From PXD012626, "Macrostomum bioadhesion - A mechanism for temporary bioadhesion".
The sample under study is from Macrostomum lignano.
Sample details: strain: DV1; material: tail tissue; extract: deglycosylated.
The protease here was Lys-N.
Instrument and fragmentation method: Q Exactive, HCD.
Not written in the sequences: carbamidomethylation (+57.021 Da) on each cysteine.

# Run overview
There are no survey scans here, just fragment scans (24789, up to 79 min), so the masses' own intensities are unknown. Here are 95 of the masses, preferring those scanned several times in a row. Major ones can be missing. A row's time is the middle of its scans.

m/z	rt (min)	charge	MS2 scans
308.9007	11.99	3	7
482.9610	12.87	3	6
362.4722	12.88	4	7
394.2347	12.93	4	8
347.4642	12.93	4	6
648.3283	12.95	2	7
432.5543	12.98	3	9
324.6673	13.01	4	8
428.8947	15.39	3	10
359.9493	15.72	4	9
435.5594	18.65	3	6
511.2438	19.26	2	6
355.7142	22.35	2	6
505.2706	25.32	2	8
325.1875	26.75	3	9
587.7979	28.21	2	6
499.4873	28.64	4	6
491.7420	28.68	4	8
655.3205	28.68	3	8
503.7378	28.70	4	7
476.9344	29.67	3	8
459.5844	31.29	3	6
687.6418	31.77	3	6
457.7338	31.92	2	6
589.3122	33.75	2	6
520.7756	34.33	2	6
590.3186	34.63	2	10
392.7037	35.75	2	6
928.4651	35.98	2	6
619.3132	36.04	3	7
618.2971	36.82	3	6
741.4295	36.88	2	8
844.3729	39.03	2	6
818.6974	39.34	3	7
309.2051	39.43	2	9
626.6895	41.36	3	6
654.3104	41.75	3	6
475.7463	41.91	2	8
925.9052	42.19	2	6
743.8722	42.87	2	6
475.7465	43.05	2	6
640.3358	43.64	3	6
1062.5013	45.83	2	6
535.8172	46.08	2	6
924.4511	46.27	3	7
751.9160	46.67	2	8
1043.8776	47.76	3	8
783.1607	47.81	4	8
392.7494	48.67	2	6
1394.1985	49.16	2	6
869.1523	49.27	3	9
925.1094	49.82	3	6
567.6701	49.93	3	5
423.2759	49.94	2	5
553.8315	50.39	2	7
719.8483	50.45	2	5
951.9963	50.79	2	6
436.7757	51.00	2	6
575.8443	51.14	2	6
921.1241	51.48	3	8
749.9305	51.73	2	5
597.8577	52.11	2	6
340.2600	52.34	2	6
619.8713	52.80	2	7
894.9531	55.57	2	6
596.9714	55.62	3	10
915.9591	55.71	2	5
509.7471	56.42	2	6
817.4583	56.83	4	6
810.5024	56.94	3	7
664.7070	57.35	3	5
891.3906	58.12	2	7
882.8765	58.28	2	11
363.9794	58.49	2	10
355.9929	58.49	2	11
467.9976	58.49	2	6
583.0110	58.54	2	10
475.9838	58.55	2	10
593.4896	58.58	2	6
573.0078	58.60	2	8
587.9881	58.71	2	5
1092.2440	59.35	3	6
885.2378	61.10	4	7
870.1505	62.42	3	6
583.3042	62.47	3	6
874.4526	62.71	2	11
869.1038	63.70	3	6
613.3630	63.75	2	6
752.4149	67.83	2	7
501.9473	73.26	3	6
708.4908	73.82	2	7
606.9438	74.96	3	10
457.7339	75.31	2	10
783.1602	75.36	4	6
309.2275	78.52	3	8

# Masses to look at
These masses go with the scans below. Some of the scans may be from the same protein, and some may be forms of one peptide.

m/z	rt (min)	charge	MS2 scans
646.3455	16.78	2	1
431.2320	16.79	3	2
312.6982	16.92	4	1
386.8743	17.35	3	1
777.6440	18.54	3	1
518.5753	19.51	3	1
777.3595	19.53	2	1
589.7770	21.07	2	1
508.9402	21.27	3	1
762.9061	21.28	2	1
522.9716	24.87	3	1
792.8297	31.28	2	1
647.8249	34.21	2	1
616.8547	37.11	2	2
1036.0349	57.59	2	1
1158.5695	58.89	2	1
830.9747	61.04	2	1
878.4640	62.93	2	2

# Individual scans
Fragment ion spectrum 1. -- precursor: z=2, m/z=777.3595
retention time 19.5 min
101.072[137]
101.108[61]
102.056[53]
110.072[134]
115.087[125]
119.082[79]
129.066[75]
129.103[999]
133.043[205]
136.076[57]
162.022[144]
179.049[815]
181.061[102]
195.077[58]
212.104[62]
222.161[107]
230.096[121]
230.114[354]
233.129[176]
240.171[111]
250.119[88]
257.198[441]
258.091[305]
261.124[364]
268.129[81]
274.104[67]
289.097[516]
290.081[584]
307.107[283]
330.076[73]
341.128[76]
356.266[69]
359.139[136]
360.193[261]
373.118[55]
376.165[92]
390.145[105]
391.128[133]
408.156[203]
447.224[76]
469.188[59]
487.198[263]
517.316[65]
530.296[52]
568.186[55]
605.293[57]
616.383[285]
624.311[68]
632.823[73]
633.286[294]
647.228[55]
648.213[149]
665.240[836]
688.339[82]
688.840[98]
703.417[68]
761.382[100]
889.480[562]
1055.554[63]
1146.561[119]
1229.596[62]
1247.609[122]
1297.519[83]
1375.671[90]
Matches: {"KKPYVSGEPCTQC": 0.99}
Peaks accounted for: 101.072 = imm. Q; 101.108 = a1+; 102.056 = imm. E; 133.043 = imm. C(cam); 136.076 = imm. Y; 179.049 = y1+; 212.104 = internal TQ-H2O; 230.096 = internal PC-CO; 230.114 = internal TQ; 233.129 = internal PY-CO; 240.171 = b2-NH3+; 257.198 = b2+; 258.091 = internal PC; 261.124 = internal PY; 274.104 = internal SGE; 289.097 = y2-H2O+; 290.081 = y2-NH3+; 307.107 = y2+; 341.128 = internal PCT-H2O; 359.139 = internal PCT; 360.193 = internal PYV; 390.145 = y3-H2O+; 391.128 = y3-NH3+; 408.156 = y3+; 447.224 = internal PYVS; 487.198 = internal PCTQ; 517.316 = b4+; 568.186 = y4+; 616.383 = b5+; 624.311 = b11++; 633.286 = internal PYVSGE; 647.228 = y5-H2O+; 648.213 = y5-NH3+; 665.240 = y5+; 688.339 = b12++; 688.840 = b12++ isotope; 703.417 = b6+; 889.480 = b8+; 1146.561 = b10+; 1229.596 = b11-H2O+; 1247.609 = b11+; 1297.519 = y11+; 1375.671 = b12+

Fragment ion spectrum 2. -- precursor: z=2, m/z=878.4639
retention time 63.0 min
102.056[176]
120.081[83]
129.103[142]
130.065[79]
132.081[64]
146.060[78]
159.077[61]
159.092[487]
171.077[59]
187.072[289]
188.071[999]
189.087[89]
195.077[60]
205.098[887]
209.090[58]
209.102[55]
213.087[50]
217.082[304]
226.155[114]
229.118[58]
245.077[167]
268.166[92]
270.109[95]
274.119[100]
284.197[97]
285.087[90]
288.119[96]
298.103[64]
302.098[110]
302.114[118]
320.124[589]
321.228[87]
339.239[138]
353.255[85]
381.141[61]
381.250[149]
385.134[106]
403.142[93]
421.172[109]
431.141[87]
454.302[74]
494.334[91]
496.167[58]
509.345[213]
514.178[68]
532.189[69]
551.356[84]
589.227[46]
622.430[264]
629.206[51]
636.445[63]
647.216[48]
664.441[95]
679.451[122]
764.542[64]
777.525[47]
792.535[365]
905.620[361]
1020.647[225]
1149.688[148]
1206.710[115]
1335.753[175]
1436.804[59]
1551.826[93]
Matches: {"KPLGLLGLIDEGETDW": 0.99}
Peaks accounted for: 102.056 = imm. E; 159.077 = internal EG-CO; 159.092 = imm. W; 187.072 = internal EG; 189.087 = internal TD-CO; 205.098 = y1+; 217.082 = internal TD; 226.155 = b2+; 229.118 = internal ID; 245.077 = internal DE; 268.166 = internal PLG; 270.109 = internal GET-H2O; 284.197 = internal LGL; 288.119 = internal GET; 302.098 = internal DEG; 302.114 = y2-H2O+; 320.124 = y2+; 321.228 = b3-H2O+; 339.239 = b3+; 381.250 = internal PLGL; 421.172 = y3+; 431.141 = internal DEGE; 494.334 = internal PLGLL; 509.345 = b5+; 551.356 = internal PLGLLG; 589.227 = y5-H2O+; 622.430 = b6+; 679.451 = b7+; 764.542 = a8+; 792.535 = b8+; 905.620 = b9+; 1020.647 = b10+; 1149.688 = b11+; 1206.710 = b12+; 1335.753 = b13+; 1436.804 = b14+; 1551.826 = b15+

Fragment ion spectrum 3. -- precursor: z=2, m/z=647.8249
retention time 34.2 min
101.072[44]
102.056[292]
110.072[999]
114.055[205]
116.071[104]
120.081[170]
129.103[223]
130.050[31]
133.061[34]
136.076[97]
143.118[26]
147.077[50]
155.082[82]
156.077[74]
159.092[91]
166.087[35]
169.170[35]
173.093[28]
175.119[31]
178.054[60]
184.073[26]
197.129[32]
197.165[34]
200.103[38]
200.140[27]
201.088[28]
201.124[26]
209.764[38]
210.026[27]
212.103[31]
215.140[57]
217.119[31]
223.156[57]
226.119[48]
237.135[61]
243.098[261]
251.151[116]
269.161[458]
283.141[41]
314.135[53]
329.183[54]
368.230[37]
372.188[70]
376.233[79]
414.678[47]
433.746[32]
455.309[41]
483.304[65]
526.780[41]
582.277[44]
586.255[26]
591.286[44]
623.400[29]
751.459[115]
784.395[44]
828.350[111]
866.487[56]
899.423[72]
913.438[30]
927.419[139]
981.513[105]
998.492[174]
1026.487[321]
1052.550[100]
Matches: {"[Acetyl]-AEADDQRVVHL": 0.99}
Peaks accounted for: 101.072 = imm. Q; 102.056 = imm. E; 110.072 = imm. H; 114.055 = b1+; 173.093 = internal EA-CO; 201.088 = internal EA; 237.135 = internal VH; 243.098 = b2+; 251.151 = y2-H2O+; 269.161 = y2+; 314.135 = b3+; 368.230 = y3+; 376.233 = y6++; 414.678 = b7++; 433.746 = y7++; 483.304 = internal QRVV; 526.780 = y9++; 582.277 = b10++; 623.400 = y5+; 751.459 = y6+; 828.350 = b7+; 866.487 = y7+; 899.423 = a8+; 927.419 = b8+; 981.513 = y8+; 998.492 = a9+; 1026.487 = b9+; 1052.550 = y9+

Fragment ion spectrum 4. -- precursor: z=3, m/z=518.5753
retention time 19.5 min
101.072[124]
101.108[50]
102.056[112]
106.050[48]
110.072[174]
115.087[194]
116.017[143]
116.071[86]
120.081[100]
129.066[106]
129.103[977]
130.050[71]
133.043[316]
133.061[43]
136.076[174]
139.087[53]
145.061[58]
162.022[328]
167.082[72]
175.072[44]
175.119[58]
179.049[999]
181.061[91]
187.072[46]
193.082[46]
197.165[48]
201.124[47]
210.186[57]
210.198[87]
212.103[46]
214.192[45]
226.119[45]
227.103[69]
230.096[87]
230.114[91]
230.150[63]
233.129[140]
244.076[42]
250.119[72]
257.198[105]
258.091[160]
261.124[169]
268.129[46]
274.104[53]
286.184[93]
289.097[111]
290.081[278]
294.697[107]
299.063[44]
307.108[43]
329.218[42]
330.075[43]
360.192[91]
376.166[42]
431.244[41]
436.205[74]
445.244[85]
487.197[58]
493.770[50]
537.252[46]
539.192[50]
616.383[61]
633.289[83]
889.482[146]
Same neutral mass as scan 1, at another charge and at about the same time. Recurring here: scan 1's b2+, b5+, b8+, y1+ and y2+.
Matches: {"KKPYVSGEPCTQC": 0.99}
Peaks accounted for: 101.072 = imm. Q; 101.108 = a1+; 102.056 = imm. E; 129.103 = b2++; 133.043 = imm. C(cam); 136.076 = imm. Y; 179.049 = y1+; 257.198 = b2+; 274.104 = internal SGE; 289.097 = y2-H2O+; 290.081 = y2-NH3+; 307.108 = y2+; 360.192 = internal PYV; 445.244 = b8++; 487.197 = internal PCTQ; 493.770 = b9++; 616.383 = b5+; 633.289 = internal PYVSGE; 889.482 = b8+

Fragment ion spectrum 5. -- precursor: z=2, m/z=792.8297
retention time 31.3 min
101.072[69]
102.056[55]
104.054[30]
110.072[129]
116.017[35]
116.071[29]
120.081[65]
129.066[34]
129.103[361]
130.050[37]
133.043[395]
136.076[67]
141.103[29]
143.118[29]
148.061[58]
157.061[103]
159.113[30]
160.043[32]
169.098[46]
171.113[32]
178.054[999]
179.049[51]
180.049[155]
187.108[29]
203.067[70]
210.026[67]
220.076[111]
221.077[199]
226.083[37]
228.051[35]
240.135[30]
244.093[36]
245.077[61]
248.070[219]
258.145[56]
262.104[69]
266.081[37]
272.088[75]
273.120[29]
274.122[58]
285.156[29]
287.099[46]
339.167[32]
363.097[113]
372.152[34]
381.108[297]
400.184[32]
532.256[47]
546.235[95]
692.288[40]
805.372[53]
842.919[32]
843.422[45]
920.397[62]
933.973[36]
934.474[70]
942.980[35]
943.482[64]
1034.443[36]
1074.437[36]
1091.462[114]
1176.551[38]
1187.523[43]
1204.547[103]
Matches: {"KSGQMCLDNGLCSD": 0.99}
Peaks accounted for: 101.072 = imm. Q; 104.054 = imm. M; 133.043 = imm. C(cam); 203.067 = y2-H2O+; 221.077 = y2+; 273.120 = internal SGQ; 285.156 = internal NGL; 287.099 = internal DNG; 363.097 = y3-H2O+; 381.108 = y3+; 400.184 = internal LDNG; 532.256 = b5+; 546.235 = b10++; 692.288 = b6+; 805.372 = b7+; 920.397 = b8+; 1034.443 = b9+; 1074.437 = b10-NH3+; 1091.462 = b10+; 1176.551 = a11+; 1187.523 = b11-NH3+; 1204.547 = b11+

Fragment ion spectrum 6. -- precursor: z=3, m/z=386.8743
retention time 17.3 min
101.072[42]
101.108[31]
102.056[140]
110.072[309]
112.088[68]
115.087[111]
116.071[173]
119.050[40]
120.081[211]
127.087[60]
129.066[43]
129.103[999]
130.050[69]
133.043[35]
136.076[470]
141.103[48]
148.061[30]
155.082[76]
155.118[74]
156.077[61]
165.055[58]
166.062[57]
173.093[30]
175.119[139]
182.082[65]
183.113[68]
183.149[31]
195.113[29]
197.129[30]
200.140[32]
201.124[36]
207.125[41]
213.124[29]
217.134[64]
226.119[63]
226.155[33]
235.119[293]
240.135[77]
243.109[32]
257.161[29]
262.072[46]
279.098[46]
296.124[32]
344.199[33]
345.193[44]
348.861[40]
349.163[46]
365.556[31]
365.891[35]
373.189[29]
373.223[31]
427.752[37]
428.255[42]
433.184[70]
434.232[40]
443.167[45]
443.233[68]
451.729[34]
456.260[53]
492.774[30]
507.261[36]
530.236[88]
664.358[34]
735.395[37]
Matches: {"KAGPFKPHNY": 0.99}
Peaks accounted for: 101.108 = a1+; 110.072 = imm. H; 120.081 = imm. F; 136.076 = imm. Y; 182.082 = y1+; 183.113 = b2-NH3+; 200.140 = b2+; 226.119 = internal AGP; 240.135 = b3-NH3+; 257.161 = b3+; 279.098 = y2-NH3+; 296.124 = y2+; 349.163 = internal PHN; 373.189 = internal AGPF; 373.223 = internal PFK; 433.184 = y3+; 451.729 = y7++; 530.236 = y4+

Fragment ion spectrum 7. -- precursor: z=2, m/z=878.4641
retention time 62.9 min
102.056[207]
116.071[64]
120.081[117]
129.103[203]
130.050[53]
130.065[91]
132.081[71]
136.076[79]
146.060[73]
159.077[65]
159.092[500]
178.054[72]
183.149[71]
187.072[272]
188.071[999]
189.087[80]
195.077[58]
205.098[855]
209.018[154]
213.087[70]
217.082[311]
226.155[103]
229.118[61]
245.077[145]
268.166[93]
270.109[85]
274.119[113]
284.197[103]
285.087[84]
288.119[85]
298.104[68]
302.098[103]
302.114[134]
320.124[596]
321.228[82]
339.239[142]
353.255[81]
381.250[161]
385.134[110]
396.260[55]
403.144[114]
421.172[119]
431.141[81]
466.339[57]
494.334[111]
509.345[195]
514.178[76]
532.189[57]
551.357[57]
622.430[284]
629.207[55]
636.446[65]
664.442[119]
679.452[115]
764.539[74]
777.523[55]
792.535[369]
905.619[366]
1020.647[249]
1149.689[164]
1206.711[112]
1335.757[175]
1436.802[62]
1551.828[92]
The same precursor as scan 2 and at about the same time. Recurring here: that scan's b11+, b12+, b13+, b14+, b15+, y1+, y2+ and y3+.
Matches: {"KPLGLLGLIDEGETDW": 0.99}
Peaks accounted for: 102.056 = imm. E; 159.077 = internal EG-CO; 159.092 = imm. W; 187.072 = internal EG; 189.087 = internal TD-CO; 205.098 = y1+; 217.082 = internal TD; 226.155 = b2+; 229.118 = internal ID; 245.077 = internal DE; 268.166 = internal PLG; 270.109 = internal GET-H2O; 284.197 = internal LGL; 288.119 = internal GET; 302.098 = internal DEG; 302.114 = y2-H2O+; 320.124 = y2+; 321.228 = b3-H2O+; 339.239 = b3+; 381.250 = internal PLGL; 396.260 = b4+; 403.144 = internal GETD; 421.172 = y3+; 431.141 = internal DEGE; 494.334 = internal PLGLL; 509.345 = b5+; 551.357 = internal PLGLLG; 622.430 = b6+; 679.452 = b7+; 764.539 = a8+; 792.535 = b8+; 905.619 = b9+; 1020.647 = b10+; 1149.689 = b11+; 1206.711 = b12+; 1335.757 = b13+; 1436.802 = b14+; 1551.828 = b15+

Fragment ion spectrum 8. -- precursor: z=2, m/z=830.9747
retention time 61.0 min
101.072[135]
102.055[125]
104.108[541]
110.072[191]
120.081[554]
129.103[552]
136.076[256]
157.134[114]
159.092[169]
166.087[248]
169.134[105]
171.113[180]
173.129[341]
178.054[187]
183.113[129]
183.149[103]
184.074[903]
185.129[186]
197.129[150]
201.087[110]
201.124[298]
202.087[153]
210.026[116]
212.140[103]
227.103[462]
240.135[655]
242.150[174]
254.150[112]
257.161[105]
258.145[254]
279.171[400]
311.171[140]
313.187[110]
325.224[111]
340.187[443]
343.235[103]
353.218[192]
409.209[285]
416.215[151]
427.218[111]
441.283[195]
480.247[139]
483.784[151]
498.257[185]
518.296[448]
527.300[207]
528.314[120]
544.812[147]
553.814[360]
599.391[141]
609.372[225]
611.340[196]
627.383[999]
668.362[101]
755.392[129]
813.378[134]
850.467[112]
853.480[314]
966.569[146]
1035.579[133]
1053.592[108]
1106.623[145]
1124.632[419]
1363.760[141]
Matches: {"KQLASVPELSALGSLF via the M+1 peak": 0.99}
Peaks accounted for: 101.072 = imm. Q; 102.055 = imm. E; 120.081 = imm. F; 157.134 = internal LA-CO; 166.087 = y1+; 169.134 = internal VP-CO; 171.113 = internal LG; 173.129 = internal LS-CO; 183.113 = internal LS-H2O; 185.129 = internal LA; 197.129 = internal VP; 201.124 = internal LS; 227.103 = internal PE; 240.135 = b2-NH3+; 242.150 = internal QL; 257.161 = b2+; 258.145 = internal ASV; 279.171 = y2+; 313.187 = internal QLA; 340.187 = internal PEL; 353.218 = b3-NH3+; 427.218 = internal PELS; 441.283 = b4+; 483.784 = b9++; 498.257 = internal PELSA; 518.296 = y5-H2O+; 527.300 = b10++; 528.314 = b5+; 553.814 = b11-H2O++; 599.391 = a6+; 609.372 = b6-H2O+; 611.340 = internal PELSAL; 627.383 = b6+; 853.480 = b8+; 966.569 = b9+; 1035.579 = b10-H2O+; 1053.592 = b10+; 1106.623 = b11-H2O+; 1124.632 = b11+; 1363.760 = b14-H2O+

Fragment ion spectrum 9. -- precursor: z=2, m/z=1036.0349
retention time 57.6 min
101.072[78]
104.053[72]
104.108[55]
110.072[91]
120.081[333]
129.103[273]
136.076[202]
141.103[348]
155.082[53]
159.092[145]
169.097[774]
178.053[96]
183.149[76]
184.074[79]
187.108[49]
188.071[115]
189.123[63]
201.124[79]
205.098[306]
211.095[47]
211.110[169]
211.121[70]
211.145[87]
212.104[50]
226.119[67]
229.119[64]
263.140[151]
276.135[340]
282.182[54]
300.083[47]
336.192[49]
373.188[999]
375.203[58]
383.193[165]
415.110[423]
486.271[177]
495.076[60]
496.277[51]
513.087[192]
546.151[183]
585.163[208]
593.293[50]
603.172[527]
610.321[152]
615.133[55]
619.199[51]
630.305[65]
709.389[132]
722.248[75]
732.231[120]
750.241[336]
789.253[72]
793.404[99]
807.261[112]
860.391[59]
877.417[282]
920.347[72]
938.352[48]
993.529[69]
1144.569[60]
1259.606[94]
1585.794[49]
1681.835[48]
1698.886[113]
Matches: {"KNTGQAGGYPGLDLNVLPAW": 0.90}
Peaks accounted for: 101.072 = imm. Q; 136.076 = imm. Y; 159.092 = imm. W; 205.098 = y1+; 226.119 = b2-NH3+; 276.135 = y2+; 282.182 = internal LPA; 373.188 = y3+; 383.193 = internal PGLD; 486.271 = y4+; 496.277 = internal PGLDL; 610.321 = internal PGLDLN; 630.305 = b13++; 793.404 = b16++; 860.391 = b9-NH3+; 877.417 = b9+; 1144.569 = b12+; 1259.606 = b13+; 1585.794 = b16+; 1698.886 = b17+

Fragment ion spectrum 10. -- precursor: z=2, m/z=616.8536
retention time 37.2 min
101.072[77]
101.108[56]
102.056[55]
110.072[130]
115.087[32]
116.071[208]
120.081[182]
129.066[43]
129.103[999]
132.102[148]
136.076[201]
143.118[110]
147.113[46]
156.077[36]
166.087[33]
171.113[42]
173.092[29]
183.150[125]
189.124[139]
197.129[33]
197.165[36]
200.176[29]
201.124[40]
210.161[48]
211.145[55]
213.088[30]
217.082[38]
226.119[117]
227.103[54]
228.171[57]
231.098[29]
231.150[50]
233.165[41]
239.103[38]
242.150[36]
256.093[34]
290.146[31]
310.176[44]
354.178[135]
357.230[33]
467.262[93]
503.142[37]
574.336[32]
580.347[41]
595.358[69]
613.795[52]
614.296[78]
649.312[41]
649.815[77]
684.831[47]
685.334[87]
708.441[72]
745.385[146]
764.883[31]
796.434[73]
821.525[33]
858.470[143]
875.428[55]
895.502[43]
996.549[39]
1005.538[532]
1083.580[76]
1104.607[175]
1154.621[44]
Matches: no peptide assigned

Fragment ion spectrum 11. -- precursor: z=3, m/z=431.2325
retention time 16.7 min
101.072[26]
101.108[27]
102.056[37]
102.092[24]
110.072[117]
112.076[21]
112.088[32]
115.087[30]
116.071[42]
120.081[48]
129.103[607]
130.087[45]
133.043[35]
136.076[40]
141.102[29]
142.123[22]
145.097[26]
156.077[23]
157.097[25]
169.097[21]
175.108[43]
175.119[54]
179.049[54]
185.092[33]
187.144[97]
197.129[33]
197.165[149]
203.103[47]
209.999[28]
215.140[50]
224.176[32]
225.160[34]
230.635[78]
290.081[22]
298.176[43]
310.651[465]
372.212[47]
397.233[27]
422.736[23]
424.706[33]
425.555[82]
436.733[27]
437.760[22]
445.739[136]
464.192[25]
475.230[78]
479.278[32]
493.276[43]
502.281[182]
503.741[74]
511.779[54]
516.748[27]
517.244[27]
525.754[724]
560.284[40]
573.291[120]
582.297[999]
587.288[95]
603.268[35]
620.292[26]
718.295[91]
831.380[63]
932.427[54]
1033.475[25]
Matches: {"KLTTIDRREC": 0.99}
Peaks accounted for: 101.108 = a1+; 102.056 = imm. E; 112.088 = imm. R-NH3; 133.043 = imm. C(cam); 175.108 = internal TT-CO; 179.049 = y1+; 185.092 = internal TT-H2O; 187.144 = internal LT-CO; 197.129 = internal LT-H2O; 203.103 = internal TT; 215.140 = internal LT; 224.176 = b2-H2O+; 225.160 = b2-NH3+; 290.081 = y2-H2O+; 310.651 = y4++; 424.706 = y6++; 425.555 = parent-NH3+++; 464.192 = y3+; 475.230 = y7++; 516.748 = y8-H2O++; 517.244 = y8-NH3++; 525.754 = y8++; 573.291 = y9-H2O++; 582.297 = y9++; 603.268 = y4-NH3+; 620.292 = y4+; 718.295 = y5-NH3+; 831.380 = y6-NH3+; 932.427 = y7-NH3+; 1033.475 = y8-NH3+

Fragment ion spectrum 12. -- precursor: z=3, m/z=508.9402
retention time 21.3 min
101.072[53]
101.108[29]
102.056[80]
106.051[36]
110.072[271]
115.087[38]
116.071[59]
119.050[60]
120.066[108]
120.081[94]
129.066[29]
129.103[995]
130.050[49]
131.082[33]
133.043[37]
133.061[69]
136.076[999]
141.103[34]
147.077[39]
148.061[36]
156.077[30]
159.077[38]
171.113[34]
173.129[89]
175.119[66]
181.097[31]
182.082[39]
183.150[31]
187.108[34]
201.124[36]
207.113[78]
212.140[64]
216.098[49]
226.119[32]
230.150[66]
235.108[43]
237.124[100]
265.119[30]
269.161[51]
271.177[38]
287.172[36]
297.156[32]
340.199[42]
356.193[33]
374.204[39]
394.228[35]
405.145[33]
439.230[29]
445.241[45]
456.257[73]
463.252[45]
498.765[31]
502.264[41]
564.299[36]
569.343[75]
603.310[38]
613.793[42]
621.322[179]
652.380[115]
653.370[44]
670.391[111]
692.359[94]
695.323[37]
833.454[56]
Matches: {"KVGNGLTYAGTKSQT": 0.99}
Peaks accounted for: 101.072 = imm. Q; 101.108 = a1+; 102.056 = y1-H2O+; 120.066 = y1+; 136.076 = imm. Y; 269.161 = internal GTK-H2O; 287.172 = internal GTK; 374.204 = internal GTKS; 439.230 = b5-NH3+; 445.241 = y4-H2O+; 456.257 = b5+; 463.252 = y4+; 564.299 = y5+; 569.343 = b6+; 603.310 = y6-H2O+; 621.322 = y6+; 652.380 = b7-H2O+; 670.391 = b7+; 692.359 = y7+; 833.454 = b8+

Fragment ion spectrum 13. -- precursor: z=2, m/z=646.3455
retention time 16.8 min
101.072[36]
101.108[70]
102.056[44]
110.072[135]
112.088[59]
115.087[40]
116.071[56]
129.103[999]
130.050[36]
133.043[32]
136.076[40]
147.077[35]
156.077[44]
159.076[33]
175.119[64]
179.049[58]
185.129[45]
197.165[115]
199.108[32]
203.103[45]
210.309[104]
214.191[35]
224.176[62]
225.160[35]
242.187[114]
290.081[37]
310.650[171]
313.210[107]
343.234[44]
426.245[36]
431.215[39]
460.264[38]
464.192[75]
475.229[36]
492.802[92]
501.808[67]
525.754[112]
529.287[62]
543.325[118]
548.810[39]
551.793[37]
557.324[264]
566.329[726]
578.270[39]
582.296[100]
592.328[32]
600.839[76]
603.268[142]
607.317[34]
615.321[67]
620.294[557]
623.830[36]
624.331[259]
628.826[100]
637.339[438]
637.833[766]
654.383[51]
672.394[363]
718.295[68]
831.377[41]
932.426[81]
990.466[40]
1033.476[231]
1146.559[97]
The same neutral mass as scan 11, at another charge and at about the same time. The peaks in common include scan 11's y1+, y3+, y4+, y7++, y8++ and y9++.
Matches: {"KLTTIDRREC": 0.99}
Peaks accounted for: 101.108 = a1+; 102.056 = imm. E; 112.088 = imm. R-NH3; 133.043 = imm. C(cam); 179.049 = y1+; 203.103 = internal TT; 214.191 = a2+; 224.176 = b2-H2O+; 225.160 = b2-NH3+; 242.187 = b2+; 290.081 = y2-H2O+; 313.210 = internal RR; 343.234 = b3+; 431.215 = internal TTID; 464.192 = y3+; 475.229 = y7++; 492.802 = b8++; 525.754 = y8++; 548.810 = b9-NH3++; 557.324 = b9++; 582.296 = y9++; 603.268 = y4-NH3+; 620.294 = y4+; 637.339 = parent-H2O++; 637.833 = parent-NH3++; 654.383 = b6-H2O+; 672.394 = b6+; 718.295 = y5-NH3+; 831.377 = y6-NH3+; 932.426 = y7-NH3+; 1033.476 = y8-NH3+; 1146.559 = y9-NH3+

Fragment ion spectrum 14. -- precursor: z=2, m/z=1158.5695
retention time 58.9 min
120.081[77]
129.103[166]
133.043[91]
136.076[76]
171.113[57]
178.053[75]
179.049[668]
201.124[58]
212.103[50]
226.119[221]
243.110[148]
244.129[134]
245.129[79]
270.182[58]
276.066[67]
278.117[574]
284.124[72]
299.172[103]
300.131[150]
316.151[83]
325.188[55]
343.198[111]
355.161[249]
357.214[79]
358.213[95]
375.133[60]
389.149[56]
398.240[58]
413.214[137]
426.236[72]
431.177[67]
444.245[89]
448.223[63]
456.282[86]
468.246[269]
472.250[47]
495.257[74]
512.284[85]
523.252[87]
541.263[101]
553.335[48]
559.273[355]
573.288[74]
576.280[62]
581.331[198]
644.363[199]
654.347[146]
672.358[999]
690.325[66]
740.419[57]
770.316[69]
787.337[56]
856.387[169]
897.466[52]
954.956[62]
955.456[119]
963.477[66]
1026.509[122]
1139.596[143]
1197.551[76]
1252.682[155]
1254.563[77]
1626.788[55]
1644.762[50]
Matches: {"KDVTDIPQELICDVNQGLVC": 0.99}
Peaks accounted for: 133.043 = imm. C(cam); 171.113 = internal GL; 179.049 = y1+; 201.124 = internal VT; 226.119 = b2-H2O+; 243.110 = internal NQ; 244.129 = b2+; 270.182 = internal GLV; 276.066 = internal CD; 278.117 = y2+; 299.172 = internal QGL; 300.131 = internal NQG; 316.151 = internal DVT; 325.188 = b3-H2O+; 343.198 = b3+; 355.161 = internal PQE; 375.133 = internal CDV; 389.149 = internal ICD; 398.240 = internal QGLV; 413.214 = internal NQGL; 426.236 = b4-H2O+; 431.177 = internal DVTD; 444.245 = b4+; 448.223 = y4+; 468.246 = internal IPQE; 541.263 = b5-H2O+; 559.273 = b5+; 576.280 = y5+; 581.331 = internal PQELI; 644.363 = a6+; 654.347 = b6-H2O+; 672.358 = b6+; 690.325 = y6+; 897.466 = b8+; 954.956 = b17-NH3++; 955.456 = b17-NH3++ isotope; 963.477 = b17++; 1026.509 = b9+; 1139.596 = b10+; 1252.682 = b11+; 1644.762 = y14+

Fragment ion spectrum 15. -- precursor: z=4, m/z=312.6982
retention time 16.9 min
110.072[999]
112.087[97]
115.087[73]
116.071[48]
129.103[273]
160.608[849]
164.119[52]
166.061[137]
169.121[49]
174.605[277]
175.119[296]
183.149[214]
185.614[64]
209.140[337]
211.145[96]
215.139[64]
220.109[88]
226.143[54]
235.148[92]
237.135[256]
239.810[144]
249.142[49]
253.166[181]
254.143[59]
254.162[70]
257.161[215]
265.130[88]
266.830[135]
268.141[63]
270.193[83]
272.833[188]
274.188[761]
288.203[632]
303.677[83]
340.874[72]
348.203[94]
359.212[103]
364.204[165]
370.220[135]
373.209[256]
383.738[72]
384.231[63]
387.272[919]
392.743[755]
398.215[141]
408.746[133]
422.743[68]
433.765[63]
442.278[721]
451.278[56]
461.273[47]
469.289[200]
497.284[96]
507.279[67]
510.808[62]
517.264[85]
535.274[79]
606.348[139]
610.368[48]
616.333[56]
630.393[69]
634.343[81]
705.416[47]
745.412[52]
Matches: {"KVHPRGSVIRV": 0.99}
Peaks accounted for: 110.072 = imm. H; 112.087 = imm. R-NH3; 174.605 = b3-NH3++; 211.145 = b2-NH3+; 257.161 = y2-NH3+; 274.188 = y2+; 340.874 = y9+++; 348.203 = b3-NH3+; 373.209 = b7-NH3++; 387.272 = y3+; 398.215 = internal PRGS; 422.743 = b8-NH3++; 433.765 = y8-NH3++; 442.278 = y8++; 497.284 = internal PRGSV; 510.808 = y9++; 610.368 = internal PRGSVI; 630.393 = y6+; 745.412 = b7-NH3+

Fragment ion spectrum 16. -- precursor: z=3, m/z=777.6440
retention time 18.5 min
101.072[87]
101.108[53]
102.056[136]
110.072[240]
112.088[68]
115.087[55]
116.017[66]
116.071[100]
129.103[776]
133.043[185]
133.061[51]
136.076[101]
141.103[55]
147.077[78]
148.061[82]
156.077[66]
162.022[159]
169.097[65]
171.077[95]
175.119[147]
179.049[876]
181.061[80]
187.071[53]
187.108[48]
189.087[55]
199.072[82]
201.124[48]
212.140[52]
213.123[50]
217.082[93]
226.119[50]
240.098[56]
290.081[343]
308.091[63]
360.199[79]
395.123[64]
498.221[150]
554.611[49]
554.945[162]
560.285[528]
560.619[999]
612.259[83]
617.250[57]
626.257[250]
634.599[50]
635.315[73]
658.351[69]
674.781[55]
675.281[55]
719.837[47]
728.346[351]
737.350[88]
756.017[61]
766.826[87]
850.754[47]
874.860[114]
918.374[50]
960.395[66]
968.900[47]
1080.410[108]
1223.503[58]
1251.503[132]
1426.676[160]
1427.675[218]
Matches: {"KMNCAGDRCSAPPSTDSTSEC": 0.90}
Peaks accounted for: 101.108 = a1+; 102.056 = imm. E; 112.088 = imm. R-NH3; 133.043 = imm. C(cam); 179.049 = y1+; 290.081 = y2-H2O+; 308.091 = y2+; 395.123 = y3+; 498.221 = internal PPSTD; 617.250 = b11-H2O++; 626.257 = b11++; 674.781 = b12++; 675.281 = b12++ isotope; 766.826 = b14++; 874.860 = b16++; 918.374 = b17++; 960.395 = b18-NH3++; 968.900 = b18++; 1080.410 = y10+; 1223.503 = a11+; 1251.503 = b11+

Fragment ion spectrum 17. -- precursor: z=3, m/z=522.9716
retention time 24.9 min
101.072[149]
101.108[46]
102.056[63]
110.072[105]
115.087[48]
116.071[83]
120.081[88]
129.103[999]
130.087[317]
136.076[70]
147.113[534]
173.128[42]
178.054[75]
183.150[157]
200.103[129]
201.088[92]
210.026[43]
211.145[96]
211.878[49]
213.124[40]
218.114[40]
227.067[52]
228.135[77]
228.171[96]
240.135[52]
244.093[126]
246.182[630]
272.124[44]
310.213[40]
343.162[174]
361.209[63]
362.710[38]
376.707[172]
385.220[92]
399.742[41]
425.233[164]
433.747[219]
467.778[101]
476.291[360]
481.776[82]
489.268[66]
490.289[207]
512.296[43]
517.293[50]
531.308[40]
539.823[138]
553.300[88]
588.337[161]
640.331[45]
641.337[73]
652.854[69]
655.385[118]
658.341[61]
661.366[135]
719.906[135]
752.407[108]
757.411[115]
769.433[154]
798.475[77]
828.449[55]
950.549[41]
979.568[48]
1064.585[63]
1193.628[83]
Matches: {"KEQRLNPIVQDVK": 0.99}
Peaks accounted for: 101.072 = imm. Q; 101.108 = a1+; 102.056 = imm. E; 129.103 = y1-H2O+; 130.087 = y1-NH3+; 147.113 = y1+; 183.150 = internal PI-CO; 211.145 = internal PI; 228.135 = internal LN; 228.171 = y2-H2O+; 240.135 = b2-H2O+; 244.093 = internal QD; 246.182 = y2+; 310.213 = internal PIV; 343.162 = internal VQD; 361.209 = y3+; 376.707 = b6-NH3++; 385.220 = b6++; 399.742 = y7++; 425.233 = b7-NH3++; 433.747 = b7++; 481.776 = b8-NH3++; 489.268 = y4+; 490.289 = b8++; 512.296 = internal QRLN; 517.293 = parent-NH3+++; 531.308 = b9-NH3++; 539.823 = b9++; 553.300 = internal PIVQD; 588.337 = y5+; 652.854 = b11-NH3++; 655.385 = b5+; 661.366 = b11++; 719.906 = y12++; 752.407 = b6-NH3+; 769.433 = b6+; 798.475 = y7+; 979.568 = b8+

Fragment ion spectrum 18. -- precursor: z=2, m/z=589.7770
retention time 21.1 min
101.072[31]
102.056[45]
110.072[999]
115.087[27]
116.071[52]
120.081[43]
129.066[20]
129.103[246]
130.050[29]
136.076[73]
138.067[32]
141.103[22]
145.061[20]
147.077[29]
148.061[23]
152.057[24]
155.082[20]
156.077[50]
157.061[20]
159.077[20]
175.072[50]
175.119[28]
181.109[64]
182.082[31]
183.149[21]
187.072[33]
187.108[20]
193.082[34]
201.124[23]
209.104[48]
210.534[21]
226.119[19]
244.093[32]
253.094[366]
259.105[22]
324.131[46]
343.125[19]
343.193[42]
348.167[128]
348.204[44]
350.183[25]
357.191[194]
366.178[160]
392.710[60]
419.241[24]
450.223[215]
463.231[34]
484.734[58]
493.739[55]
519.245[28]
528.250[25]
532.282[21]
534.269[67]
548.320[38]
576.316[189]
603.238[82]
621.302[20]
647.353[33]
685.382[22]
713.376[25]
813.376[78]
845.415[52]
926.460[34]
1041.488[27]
Matches: {"HDIPLHADSSS": 0.99}
Peaks accounted for: 110.072 = imm. H; 159.077 = internal AD-CO; 175.072 = y2-H2O+; 181.109 = internal HA-CO; 187.072 = internal AD; 193.082 = y2+; 209.104 = internal HA; 253.094 = b2+; 324.131 = internal HAD; 348.167 = b3-H2O+; 348.204 = internal PLH; 357.191 = b6++; 366.178 = b3+; 392.710 = b7++; 419.241 = internal PLHA; 450.223 = b8++; 463.231 = b4+; 484.734 = b9-H2O++; 493.739 = b9++; 528.250 = b10-H2O++; 534.269 = internal PLHAD; 548.320 = a5+; 576.316 = b5+; 603.238 = y6+; 621.302 = internal PLHADS; 685.382 = a6+; 713.376 = b6+; 813.376 = y8+; 926.460 = y9+; 1041.488 = y10+

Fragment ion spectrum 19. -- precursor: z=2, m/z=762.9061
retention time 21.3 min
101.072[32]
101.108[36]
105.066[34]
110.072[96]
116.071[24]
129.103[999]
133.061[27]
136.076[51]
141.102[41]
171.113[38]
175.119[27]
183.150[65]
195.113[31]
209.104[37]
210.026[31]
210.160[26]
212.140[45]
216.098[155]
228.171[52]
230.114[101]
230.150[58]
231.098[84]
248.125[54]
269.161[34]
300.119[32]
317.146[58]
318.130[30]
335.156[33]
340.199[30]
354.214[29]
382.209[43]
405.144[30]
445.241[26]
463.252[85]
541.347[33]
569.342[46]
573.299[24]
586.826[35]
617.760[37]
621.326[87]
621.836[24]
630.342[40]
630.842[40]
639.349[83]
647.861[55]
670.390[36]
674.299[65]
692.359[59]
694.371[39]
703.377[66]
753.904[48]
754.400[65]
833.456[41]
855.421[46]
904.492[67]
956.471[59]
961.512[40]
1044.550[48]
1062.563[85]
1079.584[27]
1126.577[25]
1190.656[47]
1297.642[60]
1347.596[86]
Same neutral mass as scan 12, in a different charge state and at about the same time. Shared peaks include that scan's b6+, b7+, b8+, y4+, y6+ and y7+.
Matches: {"KVGNGLTYAGTKSQT": 0.99}
Peaks accounted for: 101.072 = imm. Q; 101.108 = a1+; 136.076 = imm. Y; 171.113 = internal GL; 210.160 = b2-H2O+; 212.140 = internal TK-H2O; 216.098 = internal SQ; 228.171 = b2+; 230.114 = y2-H2O+; 230.150 = internal TK; 231.098 = y2-NH3+; 248.125 = y2+; 317.146 = y3-H2O+; 318.130 = y3-NH3+; 335.156 = y3+; 382.209 = b4-NH3+; 445.241 = y4-H2O+; 463.252 = y4+; 541.347 = a6+; 569.342 = b6+; 586.826 = b12-H2O++; 621.326 = y6+; 630.342 = b13-H2O++; 630.842 = b13-H2O++ isotope; 639.349 = b13++; 670.390 = b7+; 692.359 = y7+; 694.371 = b14-H2O++; 703.377 = b14++; 753.904 = parent-H2O++; 754.400 = parent-NH3++; 833.456 = b8+; 855.421 = y8+; 904.492 = b9+; 956.471 = y9+; 961.512 = b10+; 1044.550 = b11-H2O+; 1062.563 = b11+; 1126.577 = y11+; 1190.656 = b12+; 1297.642 = y13+

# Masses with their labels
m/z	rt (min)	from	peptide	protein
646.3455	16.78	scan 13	KLTTIDRREC	ShKT domain-containing protein (A0A1I8IW12)
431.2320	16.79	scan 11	KLTTIDRREC	ShKT domain-containing protein (A0A1I8IW12)
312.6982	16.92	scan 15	KVHPRGSVIRV	Inorganic pyrophosphatase (A0A1I8G0H3)
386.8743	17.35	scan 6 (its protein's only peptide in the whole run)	KAGPFKPHNY	adenosylhomocysteinase (A0A267EZ24) (rests on one peptide)
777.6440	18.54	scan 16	KMNCAGDRCSAPPSTDSTSEC	ShKT domain-containing protein (A0A1I8IW12)
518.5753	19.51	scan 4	KKPYVSGEPCTQC	ShKT domain-containing protein (A0A1I8IW12)
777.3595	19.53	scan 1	KKPYVSGEPCTQC	ShKT domain-containing protein (A0A1I8IW12)
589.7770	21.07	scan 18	HDIPLHADSSS	Inorganic pyrophosphatase (A0A1I8G0H3)
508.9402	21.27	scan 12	KVGNGLTYAGTKSQT	ShKT domain-containing protein (A0A1I8IW12)
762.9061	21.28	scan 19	KVGNGLTYAGTKSQT	ShKT domain-containing protein (A0A1I8IW12)
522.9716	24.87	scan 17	KEQRLNPIVQDVK	Inorganic pyrophosphatase (A0A1I8G0H3)
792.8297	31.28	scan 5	KSGQMCLDNGLCSD	ShKT domain-containing protein (A0A1I8IW12)
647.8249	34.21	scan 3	[Acetyl]-AEADDQRVVHL	HTH cro/C1-type domain-containing protein (A0A267FNW3)
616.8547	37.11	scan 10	unknown	-
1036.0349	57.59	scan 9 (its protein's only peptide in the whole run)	KNTGQAGGYPGLDLNVLPAW	Neuroendocrine convertase 2 (A0A267GYL1) (rests on one peptide)
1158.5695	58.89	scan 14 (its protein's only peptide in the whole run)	KDVTDIPQELICDVNQGLVC	SCO-spondin (A0A267FV83) (rests on one peptide)
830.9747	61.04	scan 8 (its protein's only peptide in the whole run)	KQLASVPELSALGSLF via the M+1 peak	Coatomer subunit gamma (A0A1I8HQ01) (rests on one peptide)
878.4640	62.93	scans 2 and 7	KPLGLLGLIDEGETDW	Inorganic pyrophosphatase (A0A1I8G0H3)

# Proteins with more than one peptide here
- Scans 1, 4, 5, 11, 12, 13, 16 and 19: 5 peptides of ShKT domain-containing protein (A0A1I8IW12). These scans cover residues 191-238 and 300-324 of its 398 residues.
- Scans 2, 7, 15, 17 and 18: 4 peptides of Inorganic pyrophosphatase (A0A1I8G0H3). These scans cover residues 128-138, 159-171 and 225-251 of its 388 residues.